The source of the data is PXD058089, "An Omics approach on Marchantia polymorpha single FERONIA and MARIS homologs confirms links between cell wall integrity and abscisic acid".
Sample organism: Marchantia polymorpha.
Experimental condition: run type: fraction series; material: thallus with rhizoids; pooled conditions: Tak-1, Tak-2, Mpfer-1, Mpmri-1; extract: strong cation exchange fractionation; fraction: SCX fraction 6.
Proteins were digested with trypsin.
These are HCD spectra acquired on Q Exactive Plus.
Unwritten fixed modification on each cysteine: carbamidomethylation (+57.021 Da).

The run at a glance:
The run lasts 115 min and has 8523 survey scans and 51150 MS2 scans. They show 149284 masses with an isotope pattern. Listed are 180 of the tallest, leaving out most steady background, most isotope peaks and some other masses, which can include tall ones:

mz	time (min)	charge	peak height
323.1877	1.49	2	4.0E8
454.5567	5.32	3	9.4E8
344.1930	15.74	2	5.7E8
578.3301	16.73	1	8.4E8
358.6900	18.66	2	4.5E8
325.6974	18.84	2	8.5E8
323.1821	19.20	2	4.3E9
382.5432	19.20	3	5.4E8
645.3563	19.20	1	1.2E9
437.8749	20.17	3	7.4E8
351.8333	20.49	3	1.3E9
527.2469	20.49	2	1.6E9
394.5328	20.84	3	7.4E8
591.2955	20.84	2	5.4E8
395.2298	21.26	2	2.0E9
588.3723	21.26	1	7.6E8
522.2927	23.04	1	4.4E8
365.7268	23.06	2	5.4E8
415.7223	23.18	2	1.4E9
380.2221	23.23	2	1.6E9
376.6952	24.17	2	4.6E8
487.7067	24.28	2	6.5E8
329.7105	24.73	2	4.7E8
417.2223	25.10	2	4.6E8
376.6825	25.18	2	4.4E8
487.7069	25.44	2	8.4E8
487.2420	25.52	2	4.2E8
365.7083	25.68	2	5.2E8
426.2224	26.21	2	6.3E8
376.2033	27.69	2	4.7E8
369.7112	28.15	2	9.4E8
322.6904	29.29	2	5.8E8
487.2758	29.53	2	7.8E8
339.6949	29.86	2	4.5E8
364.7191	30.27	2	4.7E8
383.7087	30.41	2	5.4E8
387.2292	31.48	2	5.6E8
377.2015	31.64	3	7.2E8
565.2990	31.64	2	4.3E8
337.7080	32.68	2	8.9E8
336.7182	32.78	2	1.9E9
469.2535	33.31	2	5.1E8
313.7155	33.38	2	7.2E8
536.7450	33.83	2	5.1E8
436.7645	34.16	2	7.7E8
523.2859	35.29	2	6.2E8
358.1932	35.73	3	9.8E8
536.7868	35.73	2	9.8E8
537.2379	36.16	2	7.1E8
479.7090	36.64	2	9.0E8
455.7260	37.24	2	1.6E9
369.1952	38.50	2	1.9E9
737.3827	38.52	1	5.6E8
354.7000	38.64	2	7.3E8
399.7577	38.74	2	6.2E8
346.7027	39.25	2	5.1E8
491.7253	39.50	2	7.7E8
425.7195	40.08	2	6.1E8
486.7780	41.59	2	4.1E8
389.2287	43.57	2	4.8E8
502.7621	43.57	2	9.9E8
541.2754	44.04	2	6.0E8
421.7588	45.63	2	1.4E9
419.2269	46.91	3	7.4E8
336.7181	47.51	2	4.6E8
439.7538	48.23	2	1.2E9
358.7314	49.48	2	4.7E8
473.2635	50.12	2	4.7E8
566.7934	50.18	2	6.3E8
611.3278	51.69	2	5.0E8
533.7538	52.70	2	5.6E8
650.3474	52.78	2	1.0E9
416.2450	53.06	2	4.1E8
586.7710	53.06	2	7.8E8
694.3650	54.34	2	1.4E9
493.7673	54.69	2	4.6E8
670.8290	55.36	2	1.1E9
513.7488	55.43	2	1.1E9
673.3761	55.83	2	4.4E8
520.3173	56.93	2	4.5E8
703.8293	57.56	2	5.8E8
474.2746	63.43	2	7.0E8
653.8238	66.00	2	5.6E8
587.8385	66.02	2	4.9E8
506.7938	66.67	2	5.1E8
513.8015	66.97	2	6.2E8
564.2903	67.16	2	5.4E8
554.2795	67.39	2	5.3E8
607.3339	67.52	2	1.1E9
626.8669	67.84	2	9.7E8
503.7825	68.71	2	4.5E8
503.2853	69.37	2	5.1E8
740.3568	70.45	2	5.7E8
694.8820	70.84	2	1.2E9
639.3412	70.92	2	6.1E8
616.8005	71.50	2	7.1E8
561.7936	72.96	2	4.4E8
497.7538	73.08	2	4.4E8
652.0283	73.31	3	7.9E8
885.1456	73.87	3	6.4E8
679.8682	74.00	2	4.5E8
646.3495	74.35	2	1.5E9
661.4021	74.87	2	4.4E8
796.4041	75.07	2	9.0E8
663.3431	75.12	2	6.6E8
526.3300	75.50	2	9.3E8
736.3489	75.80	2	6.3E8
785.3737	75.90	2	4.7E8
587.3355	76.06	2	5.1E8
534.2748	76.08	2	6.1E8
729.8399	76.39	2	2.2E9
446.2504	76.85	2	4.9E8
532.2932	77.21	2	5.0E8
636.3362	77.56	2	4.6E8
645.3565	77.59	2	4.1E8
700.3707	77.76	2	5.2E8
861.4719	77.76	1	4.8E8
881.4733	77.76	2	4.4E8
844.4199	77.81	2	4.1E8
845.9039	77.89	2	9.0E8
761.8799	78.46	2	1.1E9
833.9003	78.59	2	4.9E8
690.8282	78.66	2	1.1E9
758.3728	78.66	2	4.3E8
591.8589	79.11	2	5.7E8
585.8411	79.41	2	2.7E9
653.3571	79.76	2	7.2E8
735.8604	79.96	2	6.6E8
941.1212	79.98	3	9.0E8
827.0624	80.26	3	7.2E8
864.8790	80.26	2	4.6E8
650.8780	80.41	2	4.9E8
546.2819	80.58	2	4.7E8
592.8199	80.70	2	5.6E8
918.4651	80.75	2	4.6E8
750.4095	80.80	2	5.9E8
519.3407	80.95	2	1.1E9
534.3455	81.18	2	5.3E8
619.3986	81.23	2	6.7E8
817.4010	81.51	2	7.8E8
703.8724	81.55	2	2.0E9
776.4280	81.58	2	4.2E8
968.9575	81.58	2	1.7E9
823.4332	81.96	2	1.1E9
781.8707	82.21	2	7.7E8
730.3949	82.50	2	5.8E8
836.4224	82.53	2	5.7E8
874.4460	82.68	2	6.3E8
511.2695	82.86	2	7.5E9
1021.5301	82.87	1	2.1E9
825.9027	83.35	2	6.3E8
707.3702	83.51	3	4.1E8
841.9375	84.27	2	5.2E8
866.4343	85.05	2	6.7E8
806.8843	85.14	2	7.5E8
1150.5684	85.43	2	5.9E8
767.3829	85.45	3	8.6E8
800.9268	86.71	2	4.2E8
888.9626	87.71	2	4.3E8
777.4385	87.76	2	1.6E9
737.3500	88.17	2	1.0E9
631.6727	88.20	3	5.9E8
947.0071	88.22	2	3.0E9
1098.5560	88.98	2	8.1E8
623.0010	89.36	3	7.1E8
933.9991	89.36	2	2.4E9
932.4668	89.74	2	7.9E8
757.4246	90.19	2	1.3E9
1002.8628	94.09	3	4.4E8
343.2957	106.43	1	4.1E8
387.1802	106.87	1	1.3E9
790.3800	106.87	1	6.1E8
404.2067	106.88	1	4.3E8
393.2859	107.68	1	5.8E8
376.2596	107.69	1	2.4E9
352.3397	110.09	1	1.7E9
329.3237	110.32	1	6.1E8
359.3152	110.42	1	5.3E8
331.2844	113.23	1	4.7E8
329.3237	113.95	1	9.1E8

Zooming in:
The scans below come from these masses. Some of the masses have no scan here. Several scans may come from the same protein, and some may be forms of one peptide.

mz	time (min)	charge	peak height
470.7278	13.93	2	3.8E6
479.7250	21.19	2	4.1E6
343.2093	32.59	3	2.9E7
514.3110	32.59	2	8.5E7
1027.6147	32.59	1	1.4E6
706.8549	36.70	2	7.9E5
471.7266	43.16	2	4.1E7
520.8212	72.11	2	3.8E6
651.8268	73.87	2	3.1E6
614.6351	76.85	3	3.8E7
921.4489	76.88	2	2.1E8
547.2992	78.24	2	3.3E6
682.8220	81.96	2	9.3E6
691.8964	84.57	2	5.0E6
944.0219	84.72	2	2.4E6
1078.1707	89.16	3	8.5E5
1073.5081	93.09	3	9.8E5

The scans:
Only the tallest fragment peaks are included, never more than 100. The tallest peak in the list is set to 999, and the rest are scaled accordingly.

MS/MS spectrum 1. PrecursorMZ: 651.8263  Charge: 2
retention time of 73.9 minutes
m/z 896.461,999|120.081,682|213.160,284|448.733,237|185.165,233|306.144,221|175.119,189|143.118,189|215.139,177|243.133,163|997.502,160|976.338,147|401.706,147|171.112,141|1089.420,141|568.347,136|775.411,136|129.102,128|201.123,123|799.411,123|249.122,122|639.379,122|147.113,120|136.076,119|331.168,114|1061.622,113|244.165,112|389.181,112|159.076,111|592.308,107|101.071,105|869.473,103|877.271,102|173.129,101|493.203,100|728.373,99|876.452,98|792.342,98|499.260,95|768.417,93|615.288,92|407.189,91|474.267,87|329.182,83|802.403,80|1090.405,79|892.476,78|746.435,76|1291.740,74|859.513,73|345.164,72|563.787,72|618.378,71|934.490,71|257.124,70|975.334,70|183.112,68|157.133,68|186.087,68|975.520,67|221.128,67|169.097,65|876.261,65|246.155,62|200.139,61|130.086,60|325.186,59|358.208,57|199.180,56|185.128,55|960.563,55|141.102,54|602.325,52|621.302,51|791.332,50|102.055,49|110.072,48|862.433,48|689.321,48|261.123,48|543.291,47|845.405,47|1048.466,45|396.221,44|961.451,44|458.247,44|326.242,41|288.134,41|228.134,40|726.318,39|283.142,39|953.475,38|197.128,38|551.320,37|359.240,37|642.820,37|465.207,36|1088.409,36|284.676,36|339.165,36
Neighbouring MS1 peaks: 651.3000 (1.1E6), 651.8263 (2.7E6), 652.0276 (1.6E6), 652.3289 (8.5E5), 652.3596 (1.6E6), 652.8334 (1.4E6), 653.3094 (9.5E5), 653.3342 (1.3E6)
Hits:
1. TGFTPALNYYR	very high
Source protein: soluble epoxide hydrolase (MARPO_0023s0163, A0A2R6XCX1)
Peak identities:
y1 175.119
y4 615.288
y5 728.373
y6 799.411
y7 896.461
y7(2+) 448.733
y8 997.502
y8(2+) 499.260
b2 159.076
b3 306.144
b4 407.189
b8 802.403
y9-H2O(2+) 563.787
b3-H2O 288.134
b4-H2O 389.181
prec-H2O(2+) 642.820
PALN internal 396.221
Imm-F 120.081
Imm-Y 136.076
Further peaks fit a co-eluting peptide: VAPEEHPVLLTEAPLNPK, charge 3, m/z 652.03; its peaks: y1 147.113, b2 171.112, y2 244.165, y3 358.208, y5 568.347, y6 639.379, y8 869.473

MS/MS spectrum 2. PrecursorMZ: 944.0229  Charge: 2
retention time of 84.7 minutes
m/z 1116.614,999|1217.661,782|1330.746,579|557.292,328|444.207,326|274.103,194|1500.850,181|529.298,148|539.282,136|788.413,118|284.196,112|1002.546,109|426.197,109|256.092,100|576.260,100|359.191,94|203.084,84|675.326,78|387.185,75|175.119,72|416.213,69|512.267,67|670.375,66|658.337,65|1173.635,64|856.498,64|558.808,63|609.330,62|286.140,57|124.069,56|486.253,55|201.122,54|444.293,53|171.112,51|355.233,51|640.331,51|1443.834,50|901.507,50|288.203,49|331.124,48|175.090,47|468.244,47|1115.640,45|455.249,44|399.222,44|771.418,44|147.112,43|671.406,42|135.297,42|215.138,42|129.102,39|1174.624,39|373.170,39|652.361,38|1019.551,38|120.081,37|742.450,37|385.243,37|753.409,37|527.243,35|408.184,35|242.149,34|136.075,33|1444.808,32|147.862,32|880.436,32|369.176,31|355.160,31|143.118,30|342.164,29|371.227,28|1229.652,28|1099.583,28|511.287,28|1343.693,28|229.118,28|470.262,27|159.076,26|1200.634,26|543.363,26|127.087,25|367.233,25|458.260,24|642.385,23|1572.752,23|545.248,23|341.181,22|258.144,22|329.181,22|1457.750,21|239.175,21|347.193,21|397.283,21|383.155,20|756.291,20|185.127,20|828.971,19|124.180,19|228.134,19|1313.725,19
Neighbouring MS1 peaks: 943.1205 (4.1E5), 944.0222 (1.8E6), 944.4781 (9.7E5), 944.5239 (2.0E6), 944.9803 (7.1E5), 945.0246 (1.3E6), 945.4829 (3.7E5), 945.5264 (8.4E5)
Hits:
1. ASDIGIITPYNAQVGVLR	very high
Source protein: DNA helicase (AXG93_2318s1130, A0A176VR81)
Peak identities:
y1 175.119
y2 288.203
y4 444.293
y5 543.363
y7 742.450
y8 856.498
y10 1116.614
y10(2+) 558.808
y11 1217.661
y11(2+) 609.330
y12 1330.746
y13 1443.834
y14 1500.850
b2 159.076
b3 274.103
b4 387.185
b5 444.207
b6 557.292
b7 670.375
b8 771.418
y10-NH3 1099.583
y11-NH3 1200.634
y12-NH3 1313.725
b3-H2O 256.092
b4-H2O 369.176
b5-H2O 426.197
b6-H2O 539.282
b7-H2O 652.361
b8-H2O 753.409
a4 359.191
a5 416.213
a6 529.298
a7 642.385
IG-CO internal 143.118
IG internal 171.112
DI-CO internal 201.122
IT internal 215.138
QV internal 228.134
DI internal 229.118
IGI internal 284.196
DIG internal 286.140
SDIG internal 373.170
GIIT internal 385.243
IGII internal 397.283
DIGI internal 399.222
Imm-Y 136.075

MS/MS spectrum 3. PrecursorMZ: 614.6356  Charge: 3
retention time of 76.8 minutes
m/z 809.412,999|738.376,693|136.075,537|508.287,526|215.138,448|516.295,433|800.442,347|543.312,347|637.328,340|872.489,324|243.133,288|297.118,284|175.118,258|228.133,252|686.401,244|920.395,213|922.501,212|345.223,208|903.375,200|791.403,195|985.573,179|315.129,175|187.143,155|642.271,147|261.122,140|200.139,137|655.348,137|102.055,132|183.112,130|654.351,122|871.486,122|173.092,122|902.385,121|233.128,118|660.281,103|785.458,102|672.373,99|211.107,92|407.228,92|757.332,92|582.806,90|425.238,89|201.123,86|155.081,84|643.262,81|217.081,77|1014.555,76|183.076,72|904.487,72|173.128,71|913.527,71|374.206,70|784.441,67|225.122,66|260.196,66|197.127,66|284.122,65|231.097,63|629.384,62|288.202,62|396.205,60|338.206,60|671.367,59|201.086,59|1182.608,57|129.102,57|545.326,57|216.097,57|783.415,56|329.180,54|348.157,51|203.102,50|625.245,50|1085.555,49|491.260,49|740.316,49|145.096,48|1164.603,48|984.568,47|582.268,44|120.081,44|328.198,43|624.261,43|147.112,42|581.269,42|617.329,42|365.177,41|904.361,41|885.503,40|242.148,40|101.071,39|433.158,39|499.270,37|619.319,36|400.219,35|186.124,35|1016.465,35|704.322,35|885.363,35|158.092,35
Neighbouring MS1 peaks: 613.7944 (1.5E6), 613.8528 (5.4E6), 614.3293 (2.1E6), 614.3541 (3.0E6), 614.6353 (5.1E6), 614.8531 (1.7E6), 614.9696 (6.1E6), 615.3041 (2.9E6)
Hits:
1. LNTDESPYIATEYGIR	very high
Source protein: Thioredoxin domain-containing protein (AXG93_2772s1110, A0A176WI37)
Peak identities:
y1 175.118
y2 288.202
y3 345.223
y4 508.287
y5 637.328
y6 738.376
y7 809.412
y8 922.501
y9 1085.555
y10 1182.608
b2 228.133
b3 329.180
b6 660.281
b7 757.332
b8 920.395
y1-NH3 158.092
y3-NH3 328.198
y4-NH3 491.260
y5-H2O 619.319
y7-H2O 791.403
y7-H2O(2+) 396.205
y8-H2O 904.487
y10-H2O 1164.603
y10-H2O(2+) 582.806
b2-NH3 211.107
b6-H2O 642.271
b8-H2O 902.385
b8-NH3 903.375
a2 200.139
AT-CO internal 145.096
AT-H2O internal 155.081
AT internal 173.092
TE-CO internal 203.102
NT internal 216.097
TD internal 217.081
TE internal 231.097
PY-CO internal 233.128
PY internal 261.122
PYI internal 374.206
TDES internal 433.158
Imm-E 102.055
Imm-Y 136.075
Further peaks fit a co-eluting peptide: ELLSIQPGELK, charge 2, m/z 613.85; its peaks: y1 147.112, b2 243.133, y2 260.196, y5 543.312, y6 671.367, y8 871.486, y9 984.568

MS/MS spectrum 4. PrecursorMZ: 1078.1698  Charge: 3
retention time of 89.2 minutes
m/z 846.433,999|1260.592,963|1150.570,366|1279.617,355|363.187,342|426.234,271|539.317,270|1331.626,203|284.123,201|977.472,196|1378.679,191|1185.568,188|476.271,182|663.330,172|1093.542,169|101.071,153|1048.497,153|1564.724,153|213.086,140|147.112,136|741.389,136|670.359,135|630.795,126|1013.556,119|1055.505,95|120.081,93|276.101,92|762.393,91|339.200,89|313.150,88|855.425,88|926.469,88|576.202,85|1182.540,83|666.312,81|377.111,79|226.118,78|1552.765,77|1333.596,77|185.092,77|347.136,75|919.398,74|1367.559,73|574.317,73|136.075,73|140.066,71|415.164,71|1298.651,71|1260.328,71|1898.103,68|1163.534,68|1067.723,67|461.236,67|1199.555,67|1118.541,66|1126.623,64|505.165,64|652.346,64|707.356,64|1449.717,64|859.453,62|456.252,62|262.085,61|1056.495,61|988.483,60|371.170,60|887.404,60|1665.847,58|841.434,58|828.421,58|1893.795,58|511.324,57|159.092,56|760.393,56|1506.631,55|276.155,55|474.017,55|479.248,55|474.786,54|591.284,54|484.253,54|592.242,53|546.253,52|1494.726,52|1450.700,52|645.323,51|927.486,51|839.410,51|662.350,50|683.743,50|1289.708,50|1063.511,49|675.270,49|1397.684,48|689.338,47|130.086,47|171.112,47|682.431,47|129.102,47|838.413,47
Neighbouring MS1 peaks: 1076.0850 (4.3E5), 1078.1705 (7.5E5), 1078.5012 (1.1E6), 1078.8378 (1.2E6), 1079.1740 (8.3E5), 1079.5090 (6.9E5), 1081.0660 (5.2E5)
Hits:
1. SPQLLMANAEGSVVDNM[Oxidation]QAPDAMPSWISEK	very high
Source protein: soluble epoxide hydrolase (MARPO_0023s0163, A0A2R6XCX1)
Peak identities:
y1 147.112
y2 276.155
y3 363.187
y4 476.271
y5 662.350
y7 846.433
y8 977.472
y9 1048.497
y10 1163.534
y11 1260.592
y11(2+) 630.795
y12 1331.626
y12(2+) 666.312
b2 185.092
b3 313.150
b4 426.234
b5 539.317
b6 670.359
b7 741.389
b8 855.425
b9 926.469
b10 1055.505
b12 1199.555
b13 1298.651
b14 1397.684
y1-H2O 129.102
y1-NH3 130.086
y5-NH3 645.323
y7-H2O 828.421
y29-NH3(2+) 1564.724
b6-H2O 652.346
b8-NH3 838.413
b12-NH3 1182.540
b15-H2O 1494.726
a5 511.324
PD internal 213.086
PQ internal 226.118
NM[Oxidation] internal 262.085
M[Oxidation]Q internal 276.101
APD internal 284.123
PQL internal 339.200
M[Oxidation]QA internal 347.136
PSW internal 371.170
DNM[Oxidation] internal 377.111
PDAM internal 415.164
PSWI internal 484.253
Imm-Q 101.071
Imm-W 159.092

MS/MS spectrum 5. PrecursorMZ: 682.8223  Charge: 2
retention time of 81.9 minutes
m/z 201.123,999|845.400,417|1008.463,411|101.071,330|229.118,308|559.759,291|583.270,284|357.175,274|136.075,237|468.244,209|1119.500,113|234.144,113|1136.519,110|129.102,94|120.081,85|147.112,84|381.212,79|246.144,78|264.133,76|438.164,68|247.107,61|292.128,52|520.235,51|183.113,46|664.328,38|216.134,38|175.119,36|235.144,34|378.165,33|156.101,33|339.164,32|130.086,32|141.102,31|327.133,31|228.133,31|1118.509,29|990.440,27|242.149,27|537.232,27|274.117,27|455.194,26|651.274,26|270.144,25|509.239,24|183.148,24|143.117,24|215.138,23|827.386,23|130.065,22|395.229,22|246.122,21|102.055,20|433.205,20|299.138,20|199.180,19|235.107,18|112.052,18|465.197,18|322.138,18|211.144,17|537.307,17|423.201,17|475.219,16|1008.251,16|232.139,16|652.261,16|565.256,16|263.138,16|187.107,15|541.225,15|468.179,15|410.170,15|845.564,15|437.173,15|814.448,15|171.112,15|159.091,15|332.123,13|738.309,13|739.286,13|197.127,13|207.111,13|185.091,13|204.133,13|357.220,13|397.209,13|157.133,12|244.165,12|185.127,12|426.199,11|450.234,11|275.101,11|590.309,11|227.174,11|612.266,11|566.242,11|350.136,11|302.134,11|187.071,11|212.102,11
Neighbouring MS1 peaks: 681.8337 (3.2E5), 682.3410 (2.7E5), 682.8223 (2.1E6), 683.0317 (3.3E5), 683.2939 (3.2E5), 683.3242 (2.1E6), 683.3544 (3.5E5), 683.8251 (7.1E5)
Hits:
1. DIQYYVDSFSK	very high
Source protein: soluble epoxide hydrolase (MARPO_0023s0163, A0A2R6XCX1)
Peak identities:
y1 147.112
y2 234.144
y3 381.212
y4 468.244
y5 583.270
y7 845.400
y7(2+) 423.201
y8 1008.463
y9 1136.519
b2 229.118
b3 357.175
b4 520.235
y1-H2O 129.102
y1-NH3 130.086
y2-H2O 216.134
y4-H2O 450.234
y5-H2O 565.256
y5-NH3 566.242
y6-H2O 664.328
y7-H2O 827.386
y9-H2O 1118.509
y9-NH3 1119.500
y9-H2O(2+) 559.759
b3-H2O 339.164
a2 201.123
SF-CO internal 207.111
SF internal 235.107
YV-CO internal 235.144
IQ internal 242.149
YV internal 263.138
QY-CO internal 264.133
QY internal 292.128
YY-CO internal 299.138
VDS internal 302.134
SFS internal 322.138
YY internal 327.133
DSF-H2O internal 332.123
DSF internal 350.136
YVD internal 378.165
YYV internal 426.199
QYY internal 455.194
YVDS internal 465.197
YYVD internal 541.225
Imm-Q 101.071
Imm-F 120.081
Imm-Y 136.075

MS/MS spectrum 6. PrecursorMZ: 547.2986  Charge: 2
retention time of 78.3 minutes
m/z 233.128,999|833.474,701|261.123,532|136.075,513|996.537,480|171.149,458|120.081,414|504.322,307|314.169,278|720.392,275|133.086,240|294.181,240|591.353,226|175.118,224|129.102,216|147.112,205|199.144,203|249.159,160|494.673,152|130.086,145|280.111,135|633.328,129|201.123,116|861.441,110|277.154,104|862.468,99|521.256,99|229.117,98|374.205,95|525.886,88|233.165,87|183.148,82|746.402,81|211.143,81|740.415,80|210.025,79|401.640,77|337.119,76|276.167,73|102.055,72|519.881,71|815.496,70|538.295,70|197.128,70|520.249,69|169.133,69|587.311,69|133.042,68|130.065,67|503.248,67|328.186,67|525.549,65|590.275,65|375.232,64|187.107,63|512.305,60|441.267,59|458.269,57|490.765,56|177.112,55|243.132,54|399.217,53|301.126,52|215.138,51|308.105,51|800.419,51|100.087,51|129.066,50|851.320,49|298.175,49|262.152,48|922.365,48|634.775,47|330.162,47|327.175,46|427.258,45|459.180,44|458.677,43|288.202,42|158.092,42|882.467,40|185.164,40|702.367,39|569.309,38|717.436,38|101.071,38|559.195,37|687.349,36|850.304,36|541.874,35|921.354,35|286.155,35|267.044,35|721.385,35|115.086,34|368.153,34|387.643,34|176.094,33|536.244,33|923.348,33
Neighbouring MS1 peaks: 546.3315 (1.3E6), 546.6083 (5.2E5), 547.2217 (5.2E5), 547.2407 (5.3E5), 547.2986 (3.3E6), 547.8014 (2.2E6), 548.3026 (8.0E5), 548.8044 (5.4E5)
Hits:
1. PYLESPLFK	very high
Source protein: soluble epoxide hydrolase (MARPO_0023s0163, A0A2R6XCX1)
Peak identities:
y1 147.112
y2 294.181
y4 504.322
y5 591.353
y6 720.392
y7 833.474
y8 996.537
b2 261.123
b3 374.205
b4 503.248
b5 590.275
b7 800.419
y1-H2O 129.102
y1-NH3 130.086
y2-NH3 277.154
a2 233.128
prec-H2O(2+) 538.295
PL-CO internal 183.148
PL internal 211.143
LE-CO internal 215.138
LE internal 243.132
SPL internal 298.175
Imm-E 102.055
Imm-F 120.081
Imm-Y 136.075

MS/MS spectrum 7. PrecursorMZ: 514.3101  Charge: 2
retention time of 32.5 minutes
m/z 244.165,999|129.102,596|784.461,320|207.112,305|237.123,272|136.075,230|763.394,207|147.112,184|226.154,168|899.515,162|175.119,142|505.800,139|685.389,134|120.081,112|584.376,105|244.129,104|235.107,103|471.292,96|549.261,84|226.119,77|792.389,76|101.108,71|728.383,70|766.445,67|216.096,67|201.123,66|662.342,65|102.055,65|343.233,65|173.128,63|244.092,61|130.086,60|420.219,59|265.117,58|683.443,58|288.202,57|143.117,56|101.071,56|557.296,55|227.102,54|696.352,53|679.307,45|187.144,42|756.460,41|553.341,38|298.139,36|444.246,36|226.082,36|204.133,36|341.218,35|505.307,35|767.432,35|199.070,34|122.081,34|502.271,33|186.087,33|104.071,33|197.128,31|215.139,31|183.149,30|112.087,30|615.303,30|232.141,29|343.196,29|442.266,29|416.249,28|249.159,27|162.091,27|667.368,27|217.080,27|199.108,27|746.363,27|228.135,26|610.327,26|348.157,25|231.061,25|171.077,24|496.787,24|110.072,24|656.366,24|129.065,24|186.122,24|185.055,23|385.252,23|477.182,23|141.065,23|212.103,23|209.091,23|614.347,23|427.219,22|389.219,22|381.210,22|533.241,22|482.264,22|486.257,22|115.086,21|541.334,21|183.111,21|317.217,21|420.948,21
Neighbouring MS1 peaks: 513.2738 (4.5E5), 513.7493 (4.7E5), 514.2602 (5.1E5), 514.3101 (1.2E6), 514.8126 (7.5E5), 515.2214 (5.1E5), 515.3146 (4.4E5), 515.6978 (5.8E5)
Hits:
1. KDTVIGAVPK	very high
Source protein: Thioredoxin domain-containing protein (AXG93_2772s1110, A0A176WI37)
Peak identities:
y1 147.112
y2 244.165
y3 343.233
y5 471.292
y6 584.376
y7 683.443
y9 899.515
b2 244.129
b4 444.246
b6 614.347
b7 685.389
b7(2+) 343.196
b8 784.461
y1-H2O 129.102
y1-NH3 130.086
y2-H2O 226.154
b2-H2O 226.119
b2-NH3 227.102
b4-NH3 427.219
b7-H2O 667.368
b8-H2O 766.445
b8-NH3 767.432
a1 101.108
a4 416.249
a8 756.460
prec-H2O(2+) 505.307
prec-NH3(2+) 505.800
GAV internal 228.135
VIGA internal 341.218

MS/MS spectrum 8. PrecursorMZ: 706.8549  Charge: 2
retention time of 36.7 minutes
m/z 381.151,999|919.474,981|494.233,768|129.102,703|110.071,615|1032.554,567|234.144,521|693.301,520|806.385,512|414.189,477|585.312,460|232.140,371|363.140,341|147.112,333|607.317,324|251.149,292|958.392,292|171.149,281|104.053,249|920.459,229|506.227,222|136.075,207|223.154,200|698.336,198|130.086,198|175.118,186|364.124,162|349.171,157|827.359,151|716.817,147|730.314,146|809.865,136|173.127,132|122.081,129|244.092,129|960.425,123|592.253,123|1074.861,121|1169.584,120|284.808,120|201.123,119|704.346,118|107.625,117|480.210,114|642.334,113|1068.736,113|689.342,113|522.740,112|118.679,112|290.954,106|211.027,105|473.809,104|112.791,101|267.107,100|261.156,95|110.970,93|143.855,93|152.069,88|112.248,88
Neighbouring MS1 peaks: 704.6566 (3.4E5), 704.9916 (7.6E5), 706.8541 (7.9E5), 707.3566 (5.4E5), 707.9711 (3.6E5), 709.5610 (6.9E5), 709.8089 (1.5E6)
Hits:
1. NEHIIITAGDDSK	very high
Source protein: EIPR1-like beta-propeller domain-containing protein (AXG93_406s1680, A0A176VBC4)
Peak identities:
y1 147.112
y2 234.144
y3 349.171
y6 592.253
y7 693.301
y8 806.385
y9 919.474
y10 1032.554
y11(2+) 585.312
b2 244.092
b3 381.151
b4 494.233
b5 607.317
y1-H2O 129.102
y1-NH3 130.086
b3-H2O 363.140
b3-NH3 364.124
prec-NH3(2+) 698.336
HI-CO internal 223.154
HI internal 251.149
EH internal 267.107
Imm-H 110.071

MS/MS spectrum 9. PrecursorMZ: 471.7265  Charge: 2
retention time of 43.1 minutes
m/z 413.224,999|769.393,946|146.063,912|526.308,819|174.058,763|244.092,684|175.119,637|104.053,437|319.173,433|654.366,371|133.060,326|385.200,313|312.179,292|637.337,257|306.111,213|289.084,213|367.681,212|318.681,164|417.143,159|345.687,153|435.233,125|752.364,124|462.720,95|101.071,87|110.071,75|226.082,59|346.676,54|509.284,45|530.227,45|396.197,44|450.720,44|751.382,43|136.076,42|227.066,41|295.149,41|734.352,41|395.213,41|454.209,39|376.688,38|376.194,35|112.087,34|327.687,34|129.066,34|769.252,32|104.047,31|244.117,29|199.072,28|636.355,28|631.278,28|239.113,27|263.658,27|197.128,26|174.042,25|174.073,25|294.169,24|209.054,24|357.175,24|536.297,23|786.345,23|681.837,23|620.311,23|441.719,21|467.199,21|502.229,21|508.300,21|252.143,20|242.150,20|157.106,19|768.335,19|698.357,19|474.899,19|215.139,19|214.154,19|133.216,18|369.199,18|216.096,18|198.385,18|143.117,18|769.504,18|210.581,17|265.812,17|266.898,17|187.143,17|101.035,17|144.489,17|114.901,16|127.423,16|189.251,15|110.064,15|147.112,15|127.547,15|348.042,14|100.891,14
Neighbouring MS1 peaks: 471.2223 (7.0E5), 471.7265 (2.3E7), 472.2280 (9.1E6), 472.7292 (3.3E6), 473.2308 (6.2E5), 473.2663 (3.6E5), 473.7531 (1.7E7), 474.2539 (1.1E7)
Hits:
1. [Acetyl]-MDQITHR	very high
Source protein: soluble epoxide hydrolase (MARPO_0023s0163, A0A2R6XCX1)
Peak identities:
y1 175.119
y2 312.179
y3 413.224
y4 526.308
y4(2+) 263.658
y5 654.366
y5(2+) 327.687
y6 769.393
y6(2+) 385.200
b1 174.058
b2 289.084
b3 417.143
b4 530.227
b5 631.278
b6 768.335
y1-H2O 157.106
y2-H2O 294.169
y2-NH3 295.149
y3-H2O 395.213
y3-NH3 396.197
y4-H2O 508.300
y4-NH3 509.284
y5-H2O 636.355
y5-NH3 637.337
y5-H2O(2+) 318.681
y5-NH3(2+) 319.173
y6-H2O 751.382
y6-NH3 752.364
y6-H2O(2+) 376.194
y6-NH3(2+) 376.688
a1 146.063
a4 502.229
prec-H2O(2+) 462.720
IT-CO internal 187.143
IT-H2O internal 197.128
QI-CO internal 214.154
IT internal 215.139
DQ-CO internal 216.096
TH internal 239.113
QI internal 242.150
DQ internal 244.092
DQI internal 357.175
Imm-Q 101.071
Imm-M 104.053
Imm-H 110.071
Imm-R-NH3 112.087

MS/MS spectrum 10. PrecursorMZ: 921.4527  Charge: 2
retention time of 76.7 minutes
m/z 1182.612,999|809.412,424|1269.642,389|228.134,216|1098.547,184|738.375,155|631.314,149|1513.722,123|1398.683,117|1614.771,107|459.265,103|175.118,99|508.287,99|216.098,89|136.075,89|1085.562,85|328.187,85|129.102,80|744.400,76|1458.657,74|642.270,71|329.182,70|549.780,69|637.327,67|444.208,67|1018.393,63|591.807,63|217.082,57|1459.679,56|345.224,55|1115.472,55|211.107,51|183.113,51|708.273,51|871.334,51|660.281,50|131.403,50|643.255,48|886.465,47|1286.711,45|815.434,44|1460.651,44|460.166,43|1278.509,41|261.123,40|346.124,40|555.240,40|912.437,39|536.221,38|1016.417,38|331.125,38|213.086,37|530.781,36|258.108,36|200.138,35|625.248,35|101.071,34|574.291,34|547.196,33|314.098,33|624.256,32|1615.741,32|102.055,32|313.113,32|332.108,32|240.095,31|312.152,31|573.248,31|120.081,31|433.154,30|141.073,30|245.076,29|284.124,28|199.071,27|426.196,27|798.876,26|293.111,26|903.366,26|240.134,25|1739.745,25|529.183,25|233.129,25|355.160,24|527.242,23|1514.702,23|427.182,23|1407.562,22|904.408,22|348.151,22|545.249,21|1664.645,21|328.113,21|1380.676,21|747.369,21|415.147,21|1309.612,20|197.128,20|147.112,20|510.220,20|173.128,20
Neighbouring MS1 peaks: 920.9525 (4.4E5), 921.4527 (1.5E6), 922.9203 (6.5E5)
Same neutral mass as scan 3, in a different charge state and at about the same time. Shared peaks include that scan's y1, y3, y4, y5, y6, y7, y9 and y10.
Hits:
1. LNTDESPYIATEYGIR	very high
Source protein: Thioredoxin domain-containing protein (AXG93_2772s1110, A0A176WI37)
Peak identities:
y1 175.118
y3 345.224
y4 508.287
y5 637.327
y6 738.375
y7 809.412
y9 1085.562
y10 1182.612
y10(2+) 591.807
y11 1269.642
y12 1398.683
y13 1513.722
y14 1614.771
b2 228.134
b3 329.182
b4 444.208
b5 573.248
b6 660.281
y12-H2O 1380.676
y14-H2O(2+) 798.876
b2-NH3 211.107
b3-NH3 312.152
b4-H2O 426.196
b4-NH3 427.182
b5-H2O 555.240
b6-H2O 642.270
b6-NH3 643.255
b8-NH3 903.366
a2 200.138
prec-H2O(2+) 912.437
TD-H2O internal 199.071
NT internal 216.098
TD internal 217.082
PY-CO internal 233.129
DE internal 245.076
PY internal 261.123
EY internal 293.111
NTD-H2O internal 313.113
DES-H2O internal 314.098
TDE-H2O internal 328.113
NTD internal 331.125
DES internal 332.108
TDE internal 346.124
TDES internal 433.154
NTDE internal 460.166
Imm-E 102.055
Imm-Y 136.075

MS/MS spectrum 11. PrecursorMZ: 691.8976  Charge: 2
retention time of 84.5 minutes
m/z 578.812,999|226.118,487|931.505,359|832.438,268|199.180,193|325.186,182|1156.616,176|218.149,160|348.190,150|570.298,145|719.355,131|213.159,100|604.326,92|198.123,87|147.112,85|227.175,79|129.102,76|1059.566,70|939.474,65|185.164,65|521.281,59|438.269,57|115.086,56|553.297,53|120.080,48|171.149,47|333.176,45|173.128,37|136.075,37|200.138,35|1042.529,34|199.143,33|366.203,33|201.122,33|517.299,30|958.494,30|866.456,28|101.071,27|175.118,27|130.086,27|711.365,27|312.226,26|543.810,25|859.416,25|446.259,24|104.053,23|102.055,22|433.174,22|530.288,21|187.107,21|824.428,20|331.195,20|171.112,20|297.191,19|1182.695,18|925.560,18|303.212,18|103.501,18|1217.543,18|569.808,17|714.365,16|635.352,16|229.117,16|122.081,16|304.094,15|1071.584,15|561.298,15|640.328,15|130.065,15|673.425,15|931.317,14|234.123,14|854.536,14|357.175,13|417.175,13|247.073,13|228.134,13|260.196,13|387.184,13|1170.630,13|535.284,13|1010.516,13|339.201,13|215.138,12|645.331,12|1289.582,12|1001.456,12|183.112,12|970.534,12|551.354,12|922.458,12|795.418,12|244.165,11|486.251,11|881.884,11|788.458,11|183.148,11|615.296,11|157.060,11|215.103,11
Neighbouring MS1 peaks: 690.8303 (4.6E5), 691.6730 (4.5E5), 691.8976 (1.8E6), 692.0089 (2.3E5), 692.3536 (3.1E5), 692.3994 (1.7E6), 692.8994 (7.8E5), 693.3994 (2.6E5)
Hits:
1. LLPQVLDSALDAK	very high
Source protein: DNA helicase (AXG93_2318s1130, A0A176VR81)
Peak identities:
y1 147.112
y2 218.149
y3 333.176
y4 446.259
y5 517.299
y6 604.326
y7 719.355
y8 832.438
y9 931.505
y10 1059.566
y10(2+) 530.288
y11 1156.616
y11(2+) 578.812
y12(2+) 635.352
b2 227.175
b5 551.354
y1-H2O 129.102
y1-NH3 130.086
y2-H2O 200.138
y2-NH3 201.122
y10-NH3 1042.529
y10-H2O(2+) 521.281
y11-H2O(2+) 569.808
y11-NH3(2+) 570.298
a2 199.180
VL-CO internal 185.164
PQ-CO internal 198.123
VL internal 213.159
PQ internal 226.118
QV internal 228.134
LD internal 229.117
PQV internal 325.186
LPQ internal 339.201
LDSA internal 387.184
LPQV internal 438.269
PQVLD internal 553.297
PQVLDS internal 640.328
Imm-Q 101.071

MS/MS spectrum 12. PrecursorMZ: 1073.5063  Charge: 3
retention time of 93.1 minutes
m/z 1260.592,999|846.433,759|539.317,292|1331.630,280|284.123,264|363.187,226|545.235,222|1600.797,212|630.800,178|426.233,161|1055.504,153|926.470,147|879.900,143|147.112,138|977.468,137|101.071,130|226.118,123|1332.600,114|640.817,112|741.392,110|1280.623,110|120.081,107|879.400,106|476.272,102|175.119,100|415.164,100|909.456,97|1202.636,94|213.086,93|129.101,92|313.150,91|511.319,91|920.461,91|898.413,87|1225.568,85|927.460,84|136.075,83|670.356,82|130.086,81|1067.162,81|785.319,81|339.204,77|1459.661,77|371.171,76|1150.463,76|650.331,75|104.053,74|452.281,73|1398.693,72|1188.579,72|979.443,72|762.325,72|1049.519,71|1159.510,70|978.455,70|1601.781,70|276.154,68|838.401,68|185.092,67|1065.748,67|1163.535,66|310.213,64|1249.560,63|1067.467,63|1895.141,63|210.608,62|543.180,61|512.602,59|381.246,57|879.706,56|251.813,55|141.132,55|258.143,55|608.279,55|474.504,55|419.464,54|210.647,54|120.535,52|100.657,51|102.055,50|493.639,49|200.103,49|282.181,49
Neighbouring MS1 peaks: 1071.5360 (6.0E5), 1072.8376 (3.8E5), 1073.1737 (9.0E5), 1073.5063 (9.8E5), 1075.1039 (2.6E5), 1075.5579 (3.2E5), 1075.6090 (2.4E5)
Hits:
1. SPQLLMANAEGSVVDNMQAPDAMPSWISEK at M+2	moderate
2. SPQLLMANAEGSVVDN[Deamidated]MQAPDAMPSWISEK at M+1	very low
The extra dalton could be deamidation or an isotope peak.
Source protein: soluble epoxide hydrolase (MARPO_0023s0163, A0A2R6XCX1)
Peak identities for the first candidate:
y1 147.112
y2 276.154
y3 363.187
y4 476.272
y7 846.433
y8 977.468
y10 1163.535
y11 1260.592
y11(2+) 630.800
y12 1331.630
b2 185.092
b3 313.150
b4 426.233
b5 539.317
b6 670.356
b7 741.392
b9 926.470
b10 1055.504
y1-H2O 129.101
y1-NH3 130.086
y2-H2O 258.143
b8-NH3 838.401
b9-NH3 909.456
b13-H2O 1280.623
a5 511.319
prec-NH3(3+) 1067.162
QA internal 200.103
PD internal 213.086
PQ internal 226.118
APD internal 284.123
PQL internal 339.204
PSW internal 371.171
PDAM internal 415.164
Imm-Q 101.071
Imm-E 102.055
Imm-M 104.053

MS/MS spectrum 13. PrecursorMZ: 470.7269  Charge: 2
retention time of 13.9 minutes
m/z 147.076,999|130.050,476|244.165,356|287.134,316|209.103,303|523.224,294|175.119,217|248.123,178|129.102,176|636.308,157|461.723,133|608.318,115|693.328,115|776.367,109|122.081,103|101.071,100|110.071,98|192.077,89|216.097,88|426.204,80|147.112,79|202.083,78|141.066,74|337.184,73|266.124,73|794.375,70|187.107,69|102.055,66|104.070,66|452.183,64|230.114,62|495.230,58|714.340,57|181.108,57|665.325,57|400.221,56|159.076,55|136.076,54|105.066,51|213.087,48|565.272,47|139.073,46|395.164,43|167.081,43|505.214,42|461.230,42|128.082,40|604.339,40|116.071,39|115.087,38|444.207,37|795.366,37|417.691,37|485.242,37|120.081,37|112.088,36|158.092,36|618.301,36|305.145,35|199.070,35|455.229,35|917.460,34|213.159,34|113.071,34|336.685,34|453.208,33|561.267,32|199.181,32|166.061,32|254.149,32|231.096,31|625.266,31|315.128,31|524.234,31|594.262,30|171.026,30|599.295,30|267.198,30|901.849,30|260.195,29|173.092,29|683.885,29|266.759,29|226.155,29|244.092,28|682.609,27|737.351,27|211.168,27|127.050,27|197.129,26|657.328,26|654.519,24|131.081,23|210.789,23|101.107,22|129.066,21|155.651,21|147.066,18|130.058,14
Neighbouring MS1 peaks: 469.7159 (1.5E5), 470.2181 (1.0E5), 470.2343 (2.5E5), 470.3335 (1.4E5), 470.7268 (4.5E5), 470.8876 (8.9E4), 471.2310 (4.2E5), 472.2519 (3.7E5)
Hits:
1. AHGEGALGTQ	very high
Source protein: 6-phosphogluconate dehydrogenase NADP-binding domain-containing protein (AXG93_777s1120, A0A176VNX2)
Peak identities:
y1 147.076
y2 248.123
y3 305.145
b2 209.103
b3 266.124
b4 395.164
b5 452.183
b6 523.224
b7 636.308
b8 693.328
b9 794.375
y1-H2O 129.066
y1-NH3 130.050
y2-H2O 230.114
y2-NH3 231.096
y3-H2O 287.134
y4-H2O 400.221
y8-H2O 714.340
y9-H2O(2+) 426.204
b6-H2O 505.214
b7-H2O 618.301
b9-H2O 776.367
a2 181.108
a6 495.230
prec-H2O(2+) 461.723
GT-CO internal 131.081
GT-H2O internal 141.066
GT internal 159.076
GEG internal 244.092
GEGA internal 315.128
Imm-Q 101.071
Imm-E 102.055
Imm-H 110.071

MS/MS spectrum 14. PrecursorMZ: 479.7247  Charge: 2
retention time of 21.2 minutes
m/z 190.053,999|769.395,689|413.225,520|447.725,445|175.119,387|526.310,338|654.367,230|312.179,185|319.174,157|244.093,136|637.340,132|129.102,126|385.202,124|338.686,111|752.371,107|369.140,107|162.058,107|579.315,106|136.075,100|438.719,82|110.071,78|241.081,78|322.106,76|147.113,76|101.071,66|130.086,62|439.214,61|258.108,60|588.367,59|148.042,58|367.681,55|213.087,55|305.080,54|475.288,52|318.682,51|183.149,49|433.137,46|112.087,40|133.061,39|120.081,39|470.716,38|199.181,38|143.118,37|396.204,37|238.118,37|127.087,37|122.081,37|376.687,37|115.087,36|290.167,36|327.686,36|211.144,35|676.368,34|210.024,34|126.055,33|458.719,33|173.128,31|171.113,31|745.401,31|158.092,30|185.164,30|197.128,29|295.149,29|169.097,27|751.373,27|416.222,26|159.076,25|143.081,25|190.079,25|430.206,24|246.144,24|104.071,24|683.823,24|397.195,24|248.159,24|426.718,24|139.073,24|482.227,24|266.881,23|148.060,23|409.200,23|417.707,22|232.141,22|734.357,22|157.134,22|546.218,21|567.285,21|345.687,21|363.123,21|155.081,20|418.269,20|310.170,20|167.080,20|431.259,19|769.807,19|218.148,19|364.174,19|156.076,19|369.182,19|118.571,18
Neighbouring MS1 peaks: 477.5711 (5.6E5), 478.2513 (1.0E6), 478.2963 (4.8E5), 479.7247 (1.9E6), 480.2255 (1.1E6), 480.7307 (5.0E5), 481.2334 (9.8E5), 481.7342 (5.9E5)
Compared with scan 9, this peptide measures about 16.00 Da heavier. Shared peaks include scan 9's y1, y2, y3, y4, y5, y5(2+), y6 and y6(2+). Moved by the same mass: that scan's b1 to 190.053, b2 to 305.080, b3 to 433.137, b4 to 546.218.
Hits:
1. [Acetyl]-M[Oxidation]DQITHR	very high
Source protein: soluble epoxide hydrolase (MARPO_0023s0163, A0A2R6XCX1)
Peak identities:
y1 175.119
y2 312.179
y3 413.225
y4 526.310
y5 654.367
y5(2+) 327.686
y6 769.395
y6(2+) 385.202
b1 190.053
b2 305.080
b3 433.137
b4 546.218
y1-NH3 158.092
y2-NH3 295.149
y3-NH3 396.204
y5-NH3 637.340
y5-H2O(2+) 318.682
y5-NH3(2+) 319.174
y6-NH3 752.371
y6-NH3(2+) 376.687
b2-CH4SO 241.081
b3-CH4SO 369.140
b4-CH4SO 482.227
a1 162.058
prec-CH4SO(2+) 447.725
prec-H2O(2+) 470.716
DQ internal 244.093
Imm-Q 101.071
Imm-H 110.071
Imm-R-NH3 112.087

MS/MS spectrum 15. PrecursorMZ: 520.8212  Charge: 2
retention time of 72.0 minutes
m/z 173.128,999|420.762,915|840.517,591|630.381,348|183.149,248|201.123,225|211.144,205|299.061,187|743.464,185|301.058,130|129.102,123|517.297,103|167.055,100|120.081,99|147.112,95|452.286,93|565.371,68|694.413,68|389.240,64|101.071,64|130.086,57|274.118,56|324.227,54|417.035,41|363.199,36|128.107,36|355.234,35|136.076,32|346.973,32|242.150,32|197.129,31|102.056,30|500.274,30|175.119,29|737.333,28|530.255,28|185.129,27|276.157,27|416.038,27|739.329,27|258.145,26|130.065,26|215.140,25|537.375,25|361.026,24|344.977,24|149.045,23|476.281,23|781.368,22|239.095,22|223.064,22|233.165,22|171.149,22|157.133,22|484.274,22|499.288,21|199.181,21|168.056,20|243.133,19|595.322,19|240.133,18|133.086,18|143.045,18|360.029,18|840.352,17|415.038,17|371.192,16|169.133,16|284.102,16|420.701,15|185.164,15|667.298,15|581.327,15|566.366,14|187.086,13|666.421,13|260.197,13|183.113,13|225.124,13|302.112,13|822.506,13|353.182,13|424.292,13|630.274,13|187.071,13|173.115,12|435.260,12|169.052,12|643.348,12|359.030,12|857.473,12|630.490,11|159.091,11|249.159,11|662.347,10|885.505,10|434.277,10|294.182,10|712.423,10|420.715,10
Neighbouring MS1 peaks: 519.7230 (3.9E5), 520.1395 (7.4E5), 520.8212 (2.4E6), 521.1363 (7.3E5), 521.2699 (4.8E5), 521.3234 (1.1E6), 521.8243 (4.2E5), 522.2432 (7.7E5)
Hits:
1. TVPLIQLEK	very high
Source protein: DNA helicase (AXG93_2318s1130, A0A176VR81)
Peak identities:
y1 147.112
y2 276.157
y3 389.240
y4 517.297
y5 630.381
y6 743.464
y7 840.517
y7(2+) 420.762
b2 201.123
y1-H2O 129.102
y1-NH3 130.086
y2-H2O 258.145
y4-H2O 499.288
y4-NH3 500.274
y7-H2O 822.506
b2-H2O 183.113
a2 173.128
VP-CO internal 169.133
PL-CO internal 183.149
VP internal 197.129
PL internal 211.144
LE-CO internal 215.140
LE-H2O internal 225.124
IQ internal 242.150
LE internal 243.133
PLI internal 324.227
QLE-H2O internal 353.182
LIQ internal 355.234
QLE internal 371.192
PLIQ internal 452.286
IQLE internal 484.274
PLIQL internal 565.371
PLIQLE internal 694.413
Imm-Q 101.071
Imm-E 102.056

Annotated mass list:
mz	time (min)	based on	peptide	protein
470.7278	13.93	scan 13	AHGEGALGTQ	6-phosphogluconate dehydrogenase NADP-binding domain-containing protein (A0A176VNX2)
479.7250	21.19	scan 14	[Acetyl]-M[Oxidation]DQITHR	soluble epoxide hydrolase (A0A2R6XCX1)
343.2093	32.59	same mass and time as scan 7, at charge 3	KDTVIGAVPK	Thioredoxin domain-containing protein (A0A176WI37)
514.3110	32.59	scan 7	KDTVIGAVPK	Thioredoxin domain-containing protein (A0A176WI37)
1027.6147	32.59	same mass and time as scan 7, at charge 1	KDTVIGAVPK	Thioredoxin domain-containing protein (A0A176WI37)
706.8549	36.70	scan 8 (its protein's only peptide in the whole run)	NEHIIITAGDDSK	EIPR1-like beta-propeller domain-containing protein (A0A176VBC4) (rests on one peptide)
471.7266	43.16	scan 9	[Acetyl]-MDQITHR	soluble epoxide hydrolase (A0A2R6XCX1)
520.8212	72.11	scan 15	TVPLIQLEK	DNA helicase (A0A176VR81)
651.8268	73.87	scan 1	TGFTPALNYYR	soluble epoxide hydrolase (A0A2R6XCX1)
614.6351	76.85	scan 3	LNTDESPYIATEYGIR	Thioredoxin domain-containing protein (A0A176WI37)
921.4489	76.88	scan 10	LNTDESPYIATEYGIR	Thioredoxin domain-containing protein (A0A176WI37)
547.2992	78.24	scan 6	PYLESPLFK	soluble epoxide hydrolase (A0A2R6XCX1)
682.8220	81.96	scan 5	DIQYYVDSFSK	soluble epoxide hydrolase (A0A2R6XCX1)
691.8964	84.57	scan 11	LLPQVLDSALDAK	DNA helicase (A0A176VR81)
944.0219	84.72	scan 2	ASDIGIITPYNAQVGVLR	DNA helicase (A0A176VR81)
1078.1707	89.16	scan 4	SPQLLMANAEGSVVDNM[Oxidation]QAPDAMPSWISEK	soluble epoxide hydrolase (A0A2R6XCX1)
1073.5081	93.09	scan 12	SPQLLMANAEGSVVDNMQAPDAMPSWISEK at M+2 (uncertain)	soluble epoxide hydrolase (A0A2R6XCX1)

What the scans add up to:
- Scans 1, 4, 5, 6, 9, 12 and 14: 5 peptides of soluble epoxide hydrolase (MARPO_0023s0163, A0A2R6XCX1). These scans cover residues 1-7, 182-233 and 270-278 of its 315 residues.
- Scans 2, 11 and 15: 3 peptides of DNA helicase (AXG93_2318s1130, A0A176VR81). These scans cover residues 30-38, 284-296 and 551-568 of its 665 residues.
- Scans 3, 7 and 10: 2 peptides of Thioredoxin domain-containing protein (AXG93_2772s1110, A0A176WI37). These scans cover residues 345-360 and 374-383 of its 396 residues.